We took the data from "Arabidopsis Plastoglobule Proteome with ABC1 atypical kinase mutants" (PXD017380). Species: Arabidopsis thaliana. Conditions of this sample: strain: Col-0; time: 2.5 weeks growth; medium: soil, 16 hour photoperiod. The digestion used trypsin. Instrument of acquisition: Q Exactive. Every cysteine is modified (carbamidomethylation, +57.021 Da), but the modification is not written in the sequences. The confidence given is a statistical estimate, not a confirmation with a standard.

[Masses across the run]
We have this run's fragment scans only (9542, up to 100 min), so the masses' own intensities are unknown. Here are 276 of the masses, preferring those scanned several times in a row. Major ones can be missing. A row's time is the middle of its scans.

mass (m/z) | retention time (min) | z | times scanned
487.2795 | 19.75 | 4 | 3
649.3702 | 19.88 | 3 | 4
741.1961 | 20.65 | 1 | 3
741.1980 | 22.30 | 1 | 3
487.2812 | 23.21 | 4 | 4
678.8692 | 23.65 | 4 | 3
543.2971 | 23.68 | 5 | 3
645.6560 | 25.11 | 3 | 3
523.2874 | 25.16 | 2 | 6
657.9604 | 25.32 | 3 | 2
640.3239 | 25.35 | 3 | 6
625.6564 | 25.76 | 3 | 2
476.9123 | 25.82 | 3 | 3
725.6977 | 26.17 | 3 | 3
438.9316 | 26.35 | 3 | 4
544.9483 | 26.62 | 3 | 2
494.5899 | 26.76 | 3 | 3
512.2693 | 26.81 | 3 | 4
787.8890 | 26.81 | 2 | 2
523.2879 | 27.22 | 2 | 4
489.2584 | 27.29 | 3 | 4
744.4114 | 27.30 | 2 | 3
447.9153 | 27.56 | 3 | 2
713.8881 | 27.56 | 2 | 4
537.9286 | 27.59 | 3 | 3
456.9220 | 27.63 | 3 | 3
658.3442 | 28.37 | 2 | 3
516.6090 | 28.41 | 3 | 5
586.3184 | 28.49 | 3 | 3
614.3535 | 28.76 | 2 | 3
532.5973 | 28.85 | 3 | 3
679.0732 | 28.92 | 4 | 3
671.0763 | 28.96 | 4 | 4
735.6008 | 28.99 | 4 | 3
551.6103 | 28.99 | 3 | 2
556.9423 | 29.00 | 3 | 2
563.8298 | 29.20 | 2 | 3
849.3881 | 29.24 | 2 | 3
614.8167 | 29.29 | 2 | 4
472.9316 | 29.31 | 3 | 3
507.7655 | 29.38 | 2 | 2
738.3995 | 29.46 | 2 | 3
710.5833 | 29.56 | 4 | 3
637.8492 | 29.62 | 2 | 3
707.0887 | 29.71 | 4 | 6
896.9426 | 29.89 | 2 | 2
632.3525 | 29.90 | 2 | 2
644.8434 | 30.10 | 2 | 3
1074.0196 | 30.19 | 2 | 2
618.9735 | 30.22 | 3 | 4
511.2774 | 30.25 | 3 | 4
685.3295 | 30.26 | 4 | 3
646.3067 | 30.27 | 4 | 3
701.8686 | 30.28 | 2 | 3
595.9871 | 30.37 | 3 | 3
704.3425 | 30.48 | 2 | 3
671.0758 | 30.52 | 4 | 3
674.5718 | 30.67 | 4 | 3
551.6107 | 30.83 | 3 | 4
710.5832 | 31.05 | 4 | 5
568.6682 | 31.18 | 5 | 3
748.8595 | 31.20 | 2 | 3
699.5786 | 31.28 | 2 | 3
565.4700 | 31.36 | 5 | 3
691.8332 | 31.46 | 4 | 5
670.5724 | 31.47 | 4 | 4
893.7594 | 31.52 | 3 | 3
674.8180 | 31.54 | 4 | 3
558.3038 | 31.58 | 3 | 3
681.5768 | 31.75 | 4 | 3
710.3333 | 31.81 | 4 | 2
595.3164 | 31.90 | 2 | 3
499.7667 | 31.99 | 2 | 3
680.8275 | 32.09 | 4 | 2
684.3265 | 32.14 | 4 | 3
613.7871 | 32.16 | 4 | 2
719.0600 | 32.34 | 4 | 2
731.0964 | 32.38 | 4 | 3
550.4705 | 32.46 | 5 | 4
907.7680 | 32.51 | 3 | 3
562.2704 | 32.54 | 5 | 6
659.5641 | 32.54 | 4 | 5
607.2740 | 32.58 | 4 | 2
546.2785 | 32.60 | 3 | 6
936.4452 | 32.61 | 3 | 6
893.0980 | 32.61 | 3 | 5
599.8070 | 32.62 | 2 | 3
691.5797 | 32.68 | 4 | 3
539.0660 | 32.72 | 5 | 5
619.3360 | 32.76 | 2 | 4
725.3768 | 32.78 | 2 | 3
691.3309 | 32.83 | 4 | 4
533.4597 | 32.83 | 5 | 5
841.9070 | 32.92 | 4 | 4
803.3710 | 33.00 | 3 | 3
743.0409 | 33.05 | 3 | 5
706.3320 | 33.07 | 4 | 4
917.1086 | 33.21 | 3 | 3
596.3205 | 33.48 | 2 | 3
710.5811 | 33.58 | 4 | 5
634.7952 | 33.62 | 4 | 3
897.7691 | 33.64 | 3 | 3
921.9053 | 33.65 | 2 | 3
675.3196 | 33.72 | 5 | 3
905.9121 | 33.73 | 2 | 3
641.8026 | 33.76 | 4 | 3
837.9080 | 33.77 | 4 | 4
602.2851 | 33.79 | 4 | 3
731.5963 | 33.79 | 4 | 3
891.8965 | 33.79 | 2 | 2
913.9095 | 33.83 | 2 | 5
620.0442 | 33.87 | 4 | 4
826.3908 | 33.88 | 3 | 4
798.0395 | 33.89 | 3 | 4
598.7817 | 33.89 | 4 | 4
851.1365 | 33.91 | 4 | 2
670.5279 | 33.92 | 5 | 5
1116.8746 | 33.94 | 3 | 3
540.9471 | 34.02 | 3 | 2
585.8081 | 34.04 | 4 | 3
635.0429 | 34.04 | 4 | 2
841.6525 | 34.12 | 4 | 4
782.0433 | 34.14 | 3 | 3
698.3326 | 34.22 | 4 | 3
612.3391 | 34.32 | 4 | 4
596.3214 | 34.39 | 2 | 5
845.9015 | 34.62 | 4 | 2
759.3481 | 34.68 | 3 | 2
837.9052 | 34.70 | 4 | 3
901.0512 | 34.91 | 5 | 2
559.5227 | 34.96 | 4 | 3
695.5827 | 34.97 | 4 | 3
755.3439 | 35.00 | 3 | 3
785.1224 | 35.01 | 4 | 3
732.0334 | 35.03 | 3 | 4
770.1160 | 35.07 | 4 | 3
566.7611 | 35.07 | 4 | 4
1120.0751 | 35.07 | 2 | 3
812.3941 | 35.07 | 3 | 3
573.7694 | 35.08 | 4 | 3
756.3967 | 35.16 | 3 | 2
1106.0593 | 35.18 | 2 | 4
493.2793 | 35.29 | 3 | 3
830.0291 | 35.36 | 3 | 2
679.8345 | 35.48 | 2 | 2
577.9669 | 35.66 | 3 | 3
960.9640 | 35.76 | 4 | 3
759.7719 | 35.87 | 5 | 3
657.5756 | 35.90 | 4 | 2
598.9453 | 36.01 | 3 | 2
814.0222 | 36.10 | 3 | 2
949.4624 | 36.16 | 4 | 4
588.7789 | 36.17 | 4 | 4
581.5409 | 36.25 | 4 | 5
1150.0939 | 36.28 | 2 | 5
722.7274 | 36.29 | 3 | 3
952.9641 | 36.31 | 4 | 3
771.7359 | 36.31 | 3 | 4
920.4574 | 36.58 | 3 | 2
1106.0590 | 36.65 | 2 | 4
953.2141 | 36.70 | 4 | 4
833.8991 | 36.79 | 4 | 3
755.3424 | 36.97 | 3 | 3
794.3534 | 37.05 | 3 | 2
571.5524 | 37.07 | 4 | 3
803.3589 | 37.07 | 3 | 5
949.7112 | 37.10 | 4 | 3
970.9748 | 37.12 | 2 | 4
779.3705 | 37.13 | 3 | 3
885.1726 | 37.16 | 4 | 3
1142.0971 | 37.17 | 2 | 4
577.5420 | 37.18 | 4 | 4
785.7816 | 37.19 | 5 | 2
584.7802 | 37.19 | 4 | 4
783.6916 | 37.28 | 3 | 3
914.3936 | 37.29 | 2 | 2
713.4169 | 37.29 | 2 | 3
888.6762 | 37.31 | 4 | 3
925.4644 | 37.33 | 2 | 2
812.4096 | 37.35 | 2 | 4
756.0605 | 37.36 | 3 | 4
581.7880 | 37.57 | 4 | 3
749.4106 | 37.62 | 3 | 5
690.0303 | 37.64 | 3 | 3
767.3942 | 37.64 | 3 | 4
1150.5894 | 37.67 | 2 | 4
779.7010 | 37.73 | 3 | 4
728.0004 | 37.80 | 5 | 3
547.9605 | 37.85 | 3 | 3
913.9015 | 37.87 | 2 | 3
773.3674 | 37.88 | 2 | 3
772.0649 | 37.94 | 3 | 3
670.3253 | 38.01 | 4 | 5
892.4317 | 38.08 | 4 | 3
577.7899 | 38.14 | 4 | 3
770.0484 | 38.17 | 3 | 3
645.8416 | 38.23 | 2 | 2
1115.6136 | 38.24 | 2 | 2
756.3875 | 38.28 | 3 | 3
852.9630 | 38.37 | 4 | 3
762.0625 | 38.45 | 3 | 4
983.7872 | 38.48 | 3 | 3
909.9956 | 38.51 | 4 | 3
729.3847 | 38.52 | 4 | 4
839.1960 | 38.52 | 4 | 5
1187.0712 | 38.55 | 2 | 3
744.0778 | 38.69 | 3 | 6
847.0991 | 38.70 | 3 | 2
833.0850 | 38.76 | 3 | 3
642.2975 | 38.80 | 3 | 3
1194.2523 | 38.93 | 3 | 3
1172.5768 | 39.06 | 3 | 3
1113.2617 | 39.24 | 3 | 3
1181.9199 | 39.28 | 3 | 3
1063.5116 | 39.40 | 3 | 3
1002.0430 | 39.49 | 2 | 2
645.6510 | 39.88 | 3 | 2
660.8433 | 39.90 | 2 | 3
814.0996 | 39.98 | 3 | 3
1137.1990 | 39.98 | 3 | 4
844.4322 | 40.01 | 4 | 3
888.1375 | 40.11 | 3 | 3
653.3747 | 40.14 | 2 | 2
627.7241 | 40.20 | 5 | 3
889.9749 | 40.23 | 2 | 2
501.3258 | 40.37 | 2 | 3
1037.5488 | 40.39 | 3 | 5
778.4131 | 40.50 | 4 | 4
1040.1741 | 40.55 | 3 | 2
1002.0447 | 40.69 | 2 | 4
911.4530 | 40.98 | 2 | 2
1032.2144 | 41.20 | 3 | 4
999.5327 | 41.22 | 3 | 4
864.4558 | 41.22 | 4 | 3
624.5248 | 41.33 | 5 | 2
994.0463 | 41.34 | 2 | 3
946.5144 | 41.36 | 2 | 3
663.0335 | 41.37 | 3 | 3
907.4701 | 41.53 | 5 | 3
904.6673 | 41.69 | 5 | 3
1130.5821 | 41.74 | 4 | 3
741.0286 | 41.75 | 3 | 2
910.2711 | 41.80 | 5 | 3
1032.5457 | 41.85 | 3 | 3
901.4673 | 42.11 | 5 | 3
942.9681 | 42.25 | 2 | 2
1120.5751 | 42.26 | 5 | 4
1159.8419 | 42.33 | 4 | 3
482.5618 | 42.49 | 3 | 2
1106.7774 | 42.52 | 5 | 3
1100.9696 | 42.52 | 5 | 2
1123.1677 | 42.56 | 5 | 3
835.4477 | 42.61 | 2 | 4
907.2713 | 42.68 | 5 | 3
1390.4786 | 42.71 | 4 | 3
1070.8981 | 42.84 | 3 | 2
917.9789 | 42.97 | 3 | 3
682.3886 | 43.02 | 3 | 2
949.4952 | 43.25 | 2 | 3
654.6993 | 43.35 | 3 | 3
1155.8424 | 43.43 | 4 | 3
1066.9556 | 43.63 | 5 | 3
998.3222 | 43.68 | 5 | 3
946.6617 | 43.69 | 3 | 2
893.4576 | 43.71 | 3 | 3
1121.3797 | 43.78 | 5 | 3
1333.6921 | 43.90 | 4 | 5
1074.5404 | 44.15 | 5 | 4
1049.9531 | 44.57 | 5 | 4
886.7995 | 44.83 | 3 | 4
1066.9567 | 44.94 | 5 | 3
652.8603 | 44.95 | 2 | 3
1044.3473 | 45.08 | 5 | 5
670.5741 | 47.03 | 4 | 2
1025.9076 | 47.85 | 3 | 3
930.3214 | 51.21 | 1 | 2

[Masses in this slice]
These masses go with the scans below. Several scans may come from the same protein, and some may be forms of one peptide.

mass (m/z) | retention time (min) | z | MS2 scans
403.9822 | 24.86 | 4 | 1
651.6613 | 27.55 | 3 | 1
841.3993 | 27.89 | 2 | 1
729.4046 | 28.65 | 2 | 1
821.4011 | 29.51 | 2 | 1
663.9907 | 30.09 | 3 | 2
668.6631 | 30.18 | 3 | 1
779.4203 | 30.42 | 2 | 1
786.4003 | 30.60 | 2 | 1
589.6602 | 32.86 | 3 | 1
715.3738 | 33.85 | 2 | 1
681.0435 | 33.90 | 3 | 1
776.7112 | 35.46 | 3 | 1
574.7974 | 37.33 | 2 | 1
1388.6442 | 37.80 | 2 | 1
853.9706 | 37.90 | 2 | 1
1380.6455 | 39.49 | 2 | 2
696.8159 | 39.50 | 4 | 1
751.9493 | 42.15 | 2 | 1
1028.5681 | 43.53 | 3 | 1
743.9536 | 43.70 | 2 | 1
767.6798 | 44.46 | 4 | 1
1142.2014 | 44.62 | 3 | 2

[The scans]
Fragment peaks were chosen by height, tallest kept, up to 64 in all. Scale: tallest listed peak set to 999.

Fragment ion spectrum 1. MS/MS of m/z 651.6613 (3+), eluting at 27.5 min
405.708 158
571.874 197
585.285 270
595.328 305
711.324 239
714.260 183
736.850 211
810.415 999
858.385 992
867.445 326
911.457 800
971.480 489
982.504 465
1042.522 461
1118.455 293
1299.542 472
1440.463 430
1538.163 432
First choice: GYGGPHAAFLATSQEYKR
P(correct): 90%
Protein: Glycine dehydrogenase (decarboxylating) 1, mitochondrial (GLDP1, Q94B78) (or a close relative)
Assignments:
| m/z | ion |
|---|---|
| 405.708 | y6^2+ |
| 595.328 | y4 |
| 711.324 | b8 |
| 810.415 | y6 |
| 858.385 | b9 |
| 911.457 | y7 |
| 971.480 | b10 |
| 982.504 | y8 |
| 1042.522 | b11 |

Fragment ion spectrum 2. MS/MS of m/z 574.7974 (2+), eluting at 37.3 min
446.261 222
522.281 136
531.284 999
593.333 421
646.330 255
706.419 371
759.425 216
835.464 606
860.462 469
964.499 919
First choice: SPEEIFDALK
P(correct): 99%
Protein: Phosphoenolpyruvate carboxylase 1 (PPC1, Q9MAH0) (or a close relative)
Assignments:
| m/z | ion |
|---|---|
| 446.261 | y4 |
| 522.281 | y9-H2O^2+ |
| 531.284 | y9^2+ |
| 593.333 | y5 |
| 706.419 | y6 |
| 835.464 | y7 |
| 964.499 | y8 |

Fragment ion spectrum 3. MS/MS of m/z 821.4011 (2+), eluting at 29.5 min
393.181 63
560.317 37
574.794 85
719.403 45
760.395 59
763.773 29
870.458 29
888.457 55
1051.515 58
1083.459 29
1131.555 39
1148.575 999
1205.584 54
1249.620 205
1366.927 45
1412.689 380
First choice: TQYTPYQAEISQGR
P(correct): 99%
Protein: Glycine dehydrogenase (decarboxylating) 1, mitochondrial (GLDP1, Q94B78) (or a close relative)
Assignments:
| m/z | ion |
|---|---|
| 393.181 | b3 |
| 560.317 | y5 |
| 574.794 | y10^2+ |
| 760.395 | y7 |
| 870.458 | y8-H2O |
| 888.457 | y8 |
| 1051.515 | y9 |
| 1131.555 | y10-NH3 |
| 1148.575 | y10 |
| 1249.620 | y11 |
| 1412.689 | y12 |

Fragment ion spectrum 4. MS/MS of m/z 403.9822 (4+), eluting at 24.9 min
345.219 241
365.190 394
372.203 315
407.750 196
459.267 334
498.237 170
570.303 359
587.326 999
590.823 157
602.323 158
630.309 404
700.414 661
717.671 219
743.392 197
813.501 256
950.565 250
First choice: none found

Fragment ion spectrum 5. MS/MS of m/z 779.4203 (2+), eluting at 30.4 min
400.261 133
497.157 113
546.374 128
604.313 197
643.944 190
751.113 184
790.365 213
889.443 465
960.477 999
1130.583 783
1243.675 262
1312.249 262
First choice: KADIGIAVADATDAAR
P(correct): 90%
Protein: ATPase 1, plasma membrane-type (AHA1, P20649) (or a close relative)
Assignments:
| m/z | ion |
|---|---|
| 604.313 | y6 |
| 790.365 | y8 |
| 889.443 | y9 |
| 960.477 | y10 |
| 1130.583 | y12 |
| 1243.675 | y13 |

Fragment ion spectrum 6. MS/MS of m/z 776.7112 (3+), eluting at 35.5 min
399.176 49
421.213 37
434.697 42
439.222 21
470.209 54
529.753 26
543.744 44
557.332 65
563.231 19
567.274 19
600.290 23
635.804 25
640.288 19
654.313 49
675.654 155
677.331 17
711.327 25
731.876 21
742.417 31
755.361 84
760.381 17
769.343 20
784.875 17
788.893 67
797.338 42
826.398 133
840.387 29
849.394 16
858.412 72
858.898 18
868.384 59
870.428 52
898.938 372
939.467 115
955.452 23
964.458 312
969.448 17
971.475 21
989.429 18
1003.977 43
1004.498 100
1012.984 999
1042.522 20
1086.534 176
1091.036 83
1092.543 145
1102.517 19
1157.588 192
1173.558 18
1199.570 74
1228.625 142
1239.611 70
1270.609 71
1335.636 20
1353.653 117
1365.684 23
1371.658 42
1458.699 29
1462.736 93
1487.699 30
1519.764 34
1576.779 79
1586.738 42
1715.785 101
First choice: FGVPMGYGGPHAAFLATSQEYK
P(correct): 99%
Protein: Glycine dehydrogenase (decarboxylating) 1, mitochondrial (GLDP1, Q94B78) (or a close relative)
Assignments:
| m/z | ion |
|---|---|
| 421.213 | y3-H2O |
| 439.222 | y3 |
| 563.231 | int. PMGYGG |
| 567.274 | y4 |
| 654.313 | y5 |
| 675.654 | y19^3+ |
| 731.876 | y13^2+ |
| 755.361 | y6 |
| 760.381 | y14^2+ |
| 788.893 | y15^2+ |
| 826.398 | y7 |
| 870.428 | y16^2+ |
| 898.938 | y17^2+ |
| 955.452 | y18-H2O^2+ |
| 964.458 | y18^2+ |
| 1003.977 | y19-H2O^2+ |
| 1012.984 | y19^2+ |
| 1091.036 | y21^2+ |
| 1157.588 | y10 |
| 1228.625 | y11 |
| 1365.684 | y12 |
| 1462.736 | y13 |
| 1519.764 | y14 |
| 1576.779 | y15 |

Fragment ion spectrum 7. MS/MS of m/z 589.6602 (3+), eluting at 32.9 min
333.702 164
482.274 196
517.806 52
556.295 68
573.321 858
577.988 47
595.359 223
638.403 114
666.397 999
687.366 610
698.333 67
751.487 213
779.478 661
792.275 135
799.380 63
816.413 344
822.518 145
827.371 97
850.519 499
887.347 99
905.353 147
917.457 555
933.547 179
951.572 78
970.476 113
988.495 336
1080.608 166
First choice: RPEVIAIATENPMAVR
P(correct): 99%
Protein: Ribonuclease J (RNJ, Q84W56)
Assignments:
| m/z | ion |
|---|---|
| 333.702 | b6^2+ |
| 482.274 | b4 |
| 556.295 | y5-NH3 |
| 573.321 | y5 |
| 595.359 | b5 |
| 638.403 | a6 |
| 666.397 | b6 |
| 687.366 | y6 |
| 751.487 | a7 |
| 779.478 | b7 |
| 799.380 | y7-NH3 |
| 816.413 | y7 |
| 850.519 | b8 |
| 917.457 | y8 |
| 933.547 | b9-H2O |
| 951.572 | b9 |
| 970.476 | y9-H2O |
| 988.495 | y9 |
| 1080.608 | b10 |

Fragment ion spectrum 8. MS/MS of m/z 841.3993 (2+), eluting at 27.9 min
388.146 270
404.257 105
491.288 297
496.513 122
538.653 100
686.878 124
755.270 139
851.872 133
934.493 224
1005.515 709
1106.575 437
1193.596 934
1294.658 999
First choice: DSNATSTATNEVSGISK
P(correct): 90%
Protein: Starch synthase 3, chloroplastic/amyloplastic (SS3, F4IAG2)
Assignments:
| m/z | ion |
|---|---|
| 388.146 | b4 |
| 404.257 | y4 |
| 491.288 | y5 |
| 934.493 | y9 |
| 1005.515 | y10 |
| 1106.575 | y11 |
| 1193.596 | y12 |
| 1294.658 | y13 |

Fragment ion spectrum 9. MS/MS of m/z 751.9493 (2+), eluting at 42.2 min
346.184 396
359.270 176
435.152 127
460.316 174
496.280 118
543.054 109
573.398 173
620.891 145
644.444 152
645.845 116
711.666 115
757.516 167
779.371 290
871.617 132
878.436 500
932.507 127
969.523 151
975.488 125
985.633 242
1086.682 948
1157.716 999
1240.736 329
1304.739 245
First choice: VVM[Oxidation]ATDLLALTVLK
P(correct): 99%
Protein: Glycine dehydrogenase (decarboxylating) 1, mitochondrial (GLDP1, Q94B78)
Assignments:
| m/z | ion |
|---|---|
| 346.184 | b3 |
| 359.270 | y3 |
| 460.316 | y4 |
| 573.398 | y5 |
| 644.444 | y6 |
| 757.516 | y7 |
| 985.633 | y9 |
| 1086.682 | y10 |
| 1157.716 | y11 |
| 1304.739 | y12 |

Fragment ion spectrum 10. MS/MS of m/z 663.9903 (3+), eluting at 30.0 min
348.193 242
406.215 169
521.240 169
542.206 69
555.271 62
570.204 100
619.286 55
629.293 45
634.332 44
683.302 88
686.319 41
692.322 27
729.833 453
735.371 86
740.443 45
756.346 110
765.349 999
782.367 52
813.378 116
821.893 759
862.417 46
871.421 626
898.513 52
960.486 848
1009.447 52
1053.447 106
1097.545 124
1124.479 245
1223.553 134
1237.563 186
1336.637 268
First choice: TFVIASNCHPQTIDVCK
P(correct): 99%
Protein: Glycine dehydrogenase (decarboxylating) 1, mitochondrial (GLDP1, Q94B78) (or a close relative)
Assignments:
| m/z | ion |
|---|---|
| 348.193 | b3 |
| 406.215 | y3 |
| 521.240 | y4 |
| 555.271 | b10-H2O^2+ |
| 629.293 | y10^2+ |
| 634.332 | y5 |
| 686.319 | y11^2+ |
| 729.833 | y12^2+ |
| 735.371 | y6 |
| 756.346 | y13-H2O^2+ |
| 765.349 | y13^2+ |
| 813.378 | y14-NH3^2+ |
| 821.893 | y14^2+ |
| 862.417 | y15-H2O^2+ |
| 871.421 | y15^2+ |
| 960.486 | y8 |
| 1097.545 | y9 |

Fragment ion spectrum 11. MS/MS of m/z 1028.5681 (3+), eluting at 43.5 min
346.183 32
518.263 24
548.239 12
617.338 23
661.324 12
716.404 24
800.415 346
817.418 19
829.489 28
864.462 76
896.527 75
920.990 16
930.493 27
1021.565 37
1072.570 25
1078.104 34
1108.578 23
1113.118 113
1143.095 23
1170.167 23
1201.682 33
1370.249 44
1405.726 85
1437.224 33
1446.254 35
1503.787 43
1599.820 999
First choice: VVM[Oxidation]ATDLLALTVLKPPGEFGADIVVGSAQR
P(correct): 90%
Protein: Glycine dehydrogenase (decarboxylating) 1, mitochondrial (GLDP1, Q94B78)
Assignments:
| m/z | ion |
|---|---|
| 346.183 | b3 |
| 518.263 | b5 |
| 617.338 | y6 |
| 716.404 | y7 |
| 800.415 | y16^2+ |
| 829.489 | y8 |
| 864.462 | y17^2+ |
| 920.990 | y18^2+ |
| 930.493 | b9 |
| 1072.570 | y11 |
| 1113.118 | y22^2+ |
| 1405.726 | y14 |
| 1599.820 | y16 |

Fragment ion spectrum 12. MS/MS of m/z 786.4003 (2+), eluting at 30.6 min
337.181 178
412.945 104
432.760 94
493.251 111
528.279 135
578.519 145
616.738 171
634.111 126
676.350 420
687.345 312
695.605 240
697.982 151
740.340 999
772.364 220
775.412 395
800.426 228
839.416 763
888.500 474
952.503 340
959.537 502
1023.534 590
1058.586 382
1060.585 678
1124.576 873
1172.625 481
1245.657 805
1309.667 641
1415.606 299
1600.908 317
First choice: YVGQTAIVPM[Oxidation]TYGR
P(correct): 90%
Protein: Valyl-tRNA synthetase (AT9943_LOCUS19329, A0A7G2F850)
Assignments:
| m/z | ion |
|---|---|
| 676.350 | y6-CH4SO |
| 740.340 | y6 |
| 775.412 | y7-CH4SO |
| 839.416 | y7 |
| 888.500 | y8-CH4SO |
| 952.503 | y8 |
| 959.537 | y9-CH4SO |
| 1023.534 | y9 |
| 1060.585 | y10-CH4SO |
| 1124.576 | y10 |
| 1245.657 | y12-CH4SO |
| 1309.667 | y12 |

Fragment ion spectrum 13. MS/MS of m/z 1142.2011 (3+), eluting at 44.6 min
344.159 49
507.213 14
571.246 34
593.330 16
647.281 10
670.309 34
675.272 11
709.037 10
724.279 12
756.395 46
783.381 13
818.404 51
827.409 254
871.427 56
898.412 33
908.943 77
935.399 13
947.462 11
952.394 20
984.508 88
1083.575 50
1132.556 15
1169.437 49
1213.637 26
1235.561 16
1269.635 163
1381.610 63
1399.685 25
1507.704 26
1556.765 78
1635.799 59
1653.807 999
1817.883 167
First choice: DIDYSSGDVCGVLVQYPGTEGEVLDYAEFVK
P(correct): 90%
Protein: Glycine dehydrogenase (decarboxylating) 1, mitochondrial (GLDP1, Q94B78)
Assignments:
| m/z | ion |
|---|---|
| 507.213 | b4 |
| 593.330 | y5 |
| 756.395 | y6 |
| 818.404 | y15-H2O^2+ |
| 827.409 | y15^2+ |
| 871.427 | y7 |
| 908.943 | y16^2+ |
| 952.394 | b9 |
| 984.508 | y8 |
| 1083.575 | y9 |
| 1169.437 | b11 |
| 1269.635 | y11 |
| 1381.610 | b13 |
| 1556.765 | y14 |
| 1635.799 | y15-H2O |
| 1653.807 | y15 |

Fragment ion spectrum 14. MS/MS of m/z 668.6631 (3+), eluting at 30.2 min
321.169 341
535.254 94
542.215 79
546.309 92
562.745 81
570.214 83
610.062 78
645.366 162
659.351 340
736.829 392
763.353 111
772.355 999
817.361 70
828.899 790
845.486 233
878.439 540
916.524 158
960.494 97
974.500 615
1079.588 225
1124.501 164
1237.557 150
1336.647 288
First choice: no reliable match

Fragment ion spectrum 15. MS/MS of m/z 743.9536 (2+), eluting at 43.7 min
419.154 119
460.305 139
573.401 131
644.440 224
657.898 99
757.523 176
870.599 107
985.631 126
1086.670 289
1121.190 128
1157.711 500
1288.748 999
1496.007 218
Relative to scan 9, this peptide measures about 15.99 Da lighter. Shared peaks include that scan's y4, y5, y6, y7, y9, y10 and y11. Moved by the same mass: that scan's y12 to 1288.748.
First choice: VVMATDLLALTVLK
P(correct): 99%
Protein: Glycine dehydrogenase (decarboxylating) 1, mitochondrial (GLDP1, Q94B78)
Assignments:
| m/z | ion |
|---|---|
| 460.305 | y4 |
| 573.401 | y5 |
| 644.440 | y6 |
| 757.523 | y7 |
| 870.599 | y8 |
| 985.631 | y9 |
| 1086.670 | y10 |
| 1157.711 | y11 |
| 1288.748 | y12 |

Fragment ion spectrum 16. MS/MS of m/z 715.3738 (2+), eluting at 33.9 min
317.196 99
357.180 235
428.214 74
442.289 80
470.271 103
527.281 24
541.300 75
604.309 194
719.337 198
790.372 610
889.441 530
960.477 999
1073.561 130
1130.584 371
Compared with scan 5, the neutral mass is about 128.09 Da lighter. Recurring here: scan 5's y6, y8, y9, y10 and y12.
First choice: ADIGIAVADATDAAR
P(correct): 99%
Protein: ATPase 1, plasma membrane-type (AHA1, P20649) (or a close relative)
Assignments:
| m/z | ion |
|---|---|
| 317.196 | y3 |
| 357.180 | b4 |
| 541.300 | b6 |
| 604.309 | y6 |
| 719.337 | y7 |
| 790.372 | y8 |
| 889.441 | y9 |
| 960.477 | y10 |
| 1073.561 | y11 |
| 1130.584 | y12 |

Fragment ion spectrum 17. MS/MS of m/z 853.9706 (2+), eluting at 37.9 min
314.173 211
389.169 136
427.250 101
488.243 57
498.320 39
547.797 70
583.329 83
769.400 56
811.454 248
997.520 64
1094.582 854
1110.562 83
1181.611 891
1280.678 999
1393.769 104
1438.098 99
First choice: EALIVSPWPQNSLPR
P(correct): 90%
Protein: Valyl-tRNA synthetase (AT9943_LOCUS19329, A0A7G2F850)
Assignments:
| m/z | ion |
|---|---|
| 314.173 | b3 |
| 427.250 | b4 |
| 547.797 | y9^2+ |
| 811.454 | y7 |
| 997.520 | y8 |
| 1094.582 | y9 |
| 1181.611 | y10 |
| 1280.678 | y11 |
| 1393.769 | y12 |

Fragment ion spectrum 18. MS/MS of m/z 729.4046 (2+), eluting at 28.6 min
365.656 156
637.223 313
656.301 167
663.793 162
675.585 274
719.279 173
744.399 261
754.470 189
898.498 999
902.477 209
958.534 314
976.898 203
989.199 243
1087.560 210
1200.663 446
First choice: KEIETLAAENLAR
P(correct): 90%
Protein: Starch synthase 3, chloroplastic/amyloplastic (SS3, F4IAG2)
Assignments:
| m/z | ion |
|---|---|
| 744.399 | y7 |
| 958.534 | y9 |
| 1087.560 | y10 |
| 1200.663 | y11 |

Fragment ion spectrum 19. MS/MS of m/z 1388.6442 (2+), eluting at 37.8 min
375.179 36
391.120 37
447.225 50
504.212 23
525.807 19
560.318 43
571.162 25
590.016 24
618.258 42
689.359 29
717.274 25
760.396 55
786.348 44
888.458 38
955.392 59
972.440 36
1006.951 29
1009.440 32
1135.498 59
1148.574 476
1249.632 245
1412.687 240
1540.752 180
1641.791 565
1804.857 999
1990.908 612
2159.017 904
Relative to scan 3, this peptide measures about 1134.49 Da heavier. The peaks in common include scan 3's y5, y7, y8, y10, y11 and y12.
First choice: NIM[Oxidation]ENPAWYTQYTPYQAEISQGR
P(correct): 99%
Protein: Glycine dehydrogenase (decarboxylating) 1, mitochondrial (GLDP1, Q94B78) (or a close relative)
Assignments:
| m/z | ion |
|---|---|
| 504.212 | b4 |
| 560.318 | y5 |
| 618.258 | b5 |
| 689.359 | y6 |
| 760.396 | y7 |
| 786.348 | b7 |
| 888.458 | y8 |
| 955.392 | b8-NH3 |
| 1135.498 | b9 |
| 1148.574 | y10 |
| 1249.632 | y11 |
| 1412.687 | y12 |
| 1540.752 | y13 |
| 1641.791 | y14 |
| 1804.857 | y15 |
| 2159.017 | y18 |

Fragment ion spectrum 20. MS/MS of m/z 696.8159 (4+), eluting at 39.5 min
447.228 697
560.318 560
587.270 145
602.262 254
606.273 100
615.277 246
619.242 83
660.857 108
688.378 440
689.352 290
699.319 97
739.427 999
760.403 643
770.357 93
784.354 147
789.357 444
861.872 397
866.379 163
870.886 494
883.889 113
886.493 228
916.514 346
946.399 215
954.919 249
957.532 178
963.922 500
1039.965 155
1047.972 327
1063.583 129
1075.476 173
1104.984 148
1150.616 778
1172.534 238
First choice: NIMENPAWYTQYTPYQAEISQGR plus an aluminium ion in place of three protons (+23.958 Da), site not determined
P(correct): 40%
Protein: Glycine dehydrogenase (decarboxylating) 1, mitochondrial (GLDP1, Q94B78) (or a close relative), if the peptide is right
Assignments:
| m/z | ion |
|---|---|
| 447.228 | y4 |
| 560.318 | y5 |
| 602.262 | b5 |
| 699.319 | b6 |
| 770.357 | b7 |
| 784.354 | y7 |
| 1075.476 | y9 |
| 1172.534 | y10 |

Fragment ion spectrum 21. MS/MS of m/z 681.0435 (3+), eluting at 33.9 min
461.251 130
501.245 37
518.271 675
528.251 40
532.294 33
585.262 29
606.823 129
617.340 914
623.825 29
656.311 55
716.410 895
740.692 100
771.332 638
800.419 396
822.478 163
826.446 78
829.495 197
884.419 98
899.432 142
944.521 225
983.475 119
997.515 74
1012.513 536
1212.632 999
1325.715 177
Against scan 11, the neutral mass is about 1042.57 Da lighter. The peaks in common include scan 11's y6, y7, y8 and y16^2+.
First choice: TVLKPPGEFGADIVVGSAQR
P(correct): 90%
Protein: Glycine dehydrogenase (decarboxylating) 1, mitochondrial (GLDP1, Q94B78)
Assignments:
| m/z | ion |
|---|---|
| 461.251 | y4 |
| 501.245 | y5-NH3 |
| 518.271 | y5 |
| 528.251 | int. PPGEF |
| 606.823 | b12^2+ |
| 617.340 | y6 |
| 716.410 | y7 |
| 800.419 | y16^2+ |
| 822.478 | b8 |
| 829.495 | y8 |
| 944.521 | y9 |
| 1212.632 | b12 |
| 1325.715 | b13 |

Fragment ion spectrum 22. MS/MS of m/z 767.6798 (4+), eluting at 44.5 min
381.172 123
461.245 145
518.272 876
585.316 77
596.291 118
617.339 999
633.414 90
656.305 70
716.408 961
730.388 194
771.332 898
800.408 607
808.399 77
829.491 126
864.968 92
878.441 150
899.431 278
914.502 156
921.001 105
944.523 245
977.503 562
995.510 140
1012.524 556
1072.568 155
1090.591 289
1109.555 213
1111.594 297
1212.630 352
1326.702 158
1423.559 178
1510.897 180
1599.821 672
Relative to scan 11, the neutral mass is about 15.99 Da lighter. The peaks in common include that scan's y6, y7, y8, y11, y16, y16^2+ and y18^2+. Moved by the same mass: scan 11's b9 to 914.502.
First choice: VVMATDLLALTVLKPPGEFGADIVVGSAQR
P(correct): 90%
Protein: Glycine dehydrogenase (decarboxylating) 1, mitochondrial (GLDP1, Q94B78)
Assignments:
| m/z | ion |
|---|---|
| 461.245 | y4 |
| 518.272 | y5 |
| 617.339 | y6 |
| 716.408 | y7 |
| 730.388 | b7 |
| 800.408 | y16^2+ |
| 829.491 | y8 |
| 914.502 | b9 |
| 921.001 | y18^2+ |
| 944.523 | y9 |
| 1072.568 | y11 |
| 1111.594 | b22-NH3^2+ |
| 1599.821 | y16 |

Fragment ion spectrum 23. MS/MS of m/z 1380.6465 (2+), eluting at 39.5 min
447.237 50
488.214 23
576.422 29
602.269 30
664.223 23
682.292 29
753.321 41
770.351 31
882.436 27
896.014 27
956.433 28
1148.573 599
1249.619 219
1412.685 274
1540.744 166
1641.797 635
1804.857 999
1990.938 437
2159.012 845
Compared with scan 19, the neutral mass is about 16.00 Da lighter. Recurring here: scan 19's y10, y11, y12, y13, y14, y15 and y18. Shifted by that mass: scan 19's b4 to 488.214, b5 to 602.269, b7 to 770.351.
First choice: NIMENPAWYTQYTPYQAEISQGR
P(correct): 90%
Protein: Glycine dehydrogenase (decarboxylating) 1, mitochondrial (GLDP1, Q94B78) (or a close relative)
Assignments:
| m/z | ion |
|---|---|
| 447.237 | y4 |
| 488.214 | b4 |
| 602.269 | b5 |
| 682.292 | b6-NH3 |
| 753.321 | b7-NH3 |
| 770.351 | b7 |
| 956.433 | b8 |
| 1148.573 | y10 |
| 1249.619 | y11 |
| 1412.685 | y12 |
| 1540.744 | y13 |
| 1641.797 | y14 |
| 1804.857 | y15 |
| 1990.938 | y16 |
| 2159.012 | y18 |

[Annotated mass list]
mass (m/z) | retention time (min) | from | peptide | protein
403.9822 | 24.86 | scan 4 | unlabelled | -
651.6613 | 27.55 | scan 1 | GYGGPHAAFLATSQEYKR | GLDP1 (or a close relative)
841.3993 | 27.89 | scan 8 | DSNATSTATNEVSGISK | SS3
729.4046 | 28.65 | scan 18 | KEIETLAAENLAR | SS3
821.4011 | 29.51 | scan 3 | TQYTPYQAEISQGR | GLDP1 (or a close relative)
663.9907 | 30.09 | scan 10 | TFVIASNCHPQTIDVCK | GLDP1 (or a close relative)
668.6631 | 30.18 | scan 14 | unlabelled | -
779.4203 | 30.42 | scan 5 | KADIGIAVADATDAAR | AHA1 (or a close relative)
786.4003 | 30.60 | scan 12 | YVGQTAIVPM[Oxidation]TYGR | Valyl-tRNA synthetase (A0A7G2F850)
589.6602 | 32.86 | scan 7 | RPEVIAIATENPMAVR | RNJ
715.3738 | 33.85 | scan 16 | ADIGIAVADATDAAR | AHA1 (or a close relative)
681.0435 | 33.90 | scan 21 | TVLKPPGEFGADIVVGSAQR | GLDP1
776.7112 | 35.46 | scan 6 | FGVPMGYGGPHAAFLATSQEYK | GLDP1 (or a close relative)
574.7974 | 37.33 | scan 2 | SPEEIFDALK | PPC1 (or a close relative)
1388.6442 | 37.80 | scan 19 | NIM[Oxidation]ENPAWYTQYTPYQAEISQGR | GLDP1 (or a close relative)
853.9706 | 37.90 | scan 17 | EALIVSPWPQNSLPR | Valyl-tRNA synthetase (A0A7G2F850)
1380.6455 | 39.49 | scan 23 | NIMENPAWYTQYTPYQAEISQGR | GLDP1 (or a close relative)
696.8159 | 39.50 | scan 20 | NIMENPAWYTQYTPYQAEISQGR plus an aluminium ion in place of three protons (+23.958 Da), site not determined (only a guess) | GLDP1 (or a close relative), if the peptide is right
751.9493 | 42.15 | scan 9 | VVM[Oxidation]ATDLLALTVLK | GLDP1
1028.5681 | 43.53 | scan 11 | VVM[Oxidation]ATDLLALTVLKPPGEFGADIVVGSAQR | GLDP1
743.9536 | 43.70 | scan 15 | VVMATDLLALTVLK | GLDP1
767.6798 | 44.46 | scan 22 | VVMATDLLALTVLKPPGEFGADIVVGSAQR | GLDP1
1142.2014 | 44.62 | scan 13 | DIDYSSGDVCGVLVQYPGTEGEVLDYAEFVK | GLDP1

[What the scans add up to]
- Scans 1, 3, 6, 9, 10, 11, 13, 15, 19, 21, 22 and 23: 9 peptides of Glycine dehydrogenase (decarboxylating) 1, mitochondrial (GLDP1, Q94B78). These scans cover residues 168-190, 238-254, 271-301 and 310-362 of its 1037 residues. 5 of the peptides could also come from a close relative. Scan 20 may belong here too.
- Scans 5 and 16: 2 peptides of ATPase 1, plasma membrane-type (AHA1, P20649). These scans cover residues 598-613 of its 949 residues. Each could also come from a close relative.
- Scans 8 and 18: 2 peptides of Starch synthase 3, chloroplastic/amyloplastic (SS3, F4IAG2). These scans cover residues 52-68 and 127-139 of its 1042 residues.
- Scans 12 and 17: 2 peptides of Valyl-tRNA synthetase (AT9943_LOCUS19329, A0A7G2F850). These scans cover residues 1092-1105 and 1576-1590 of its 2462 residues.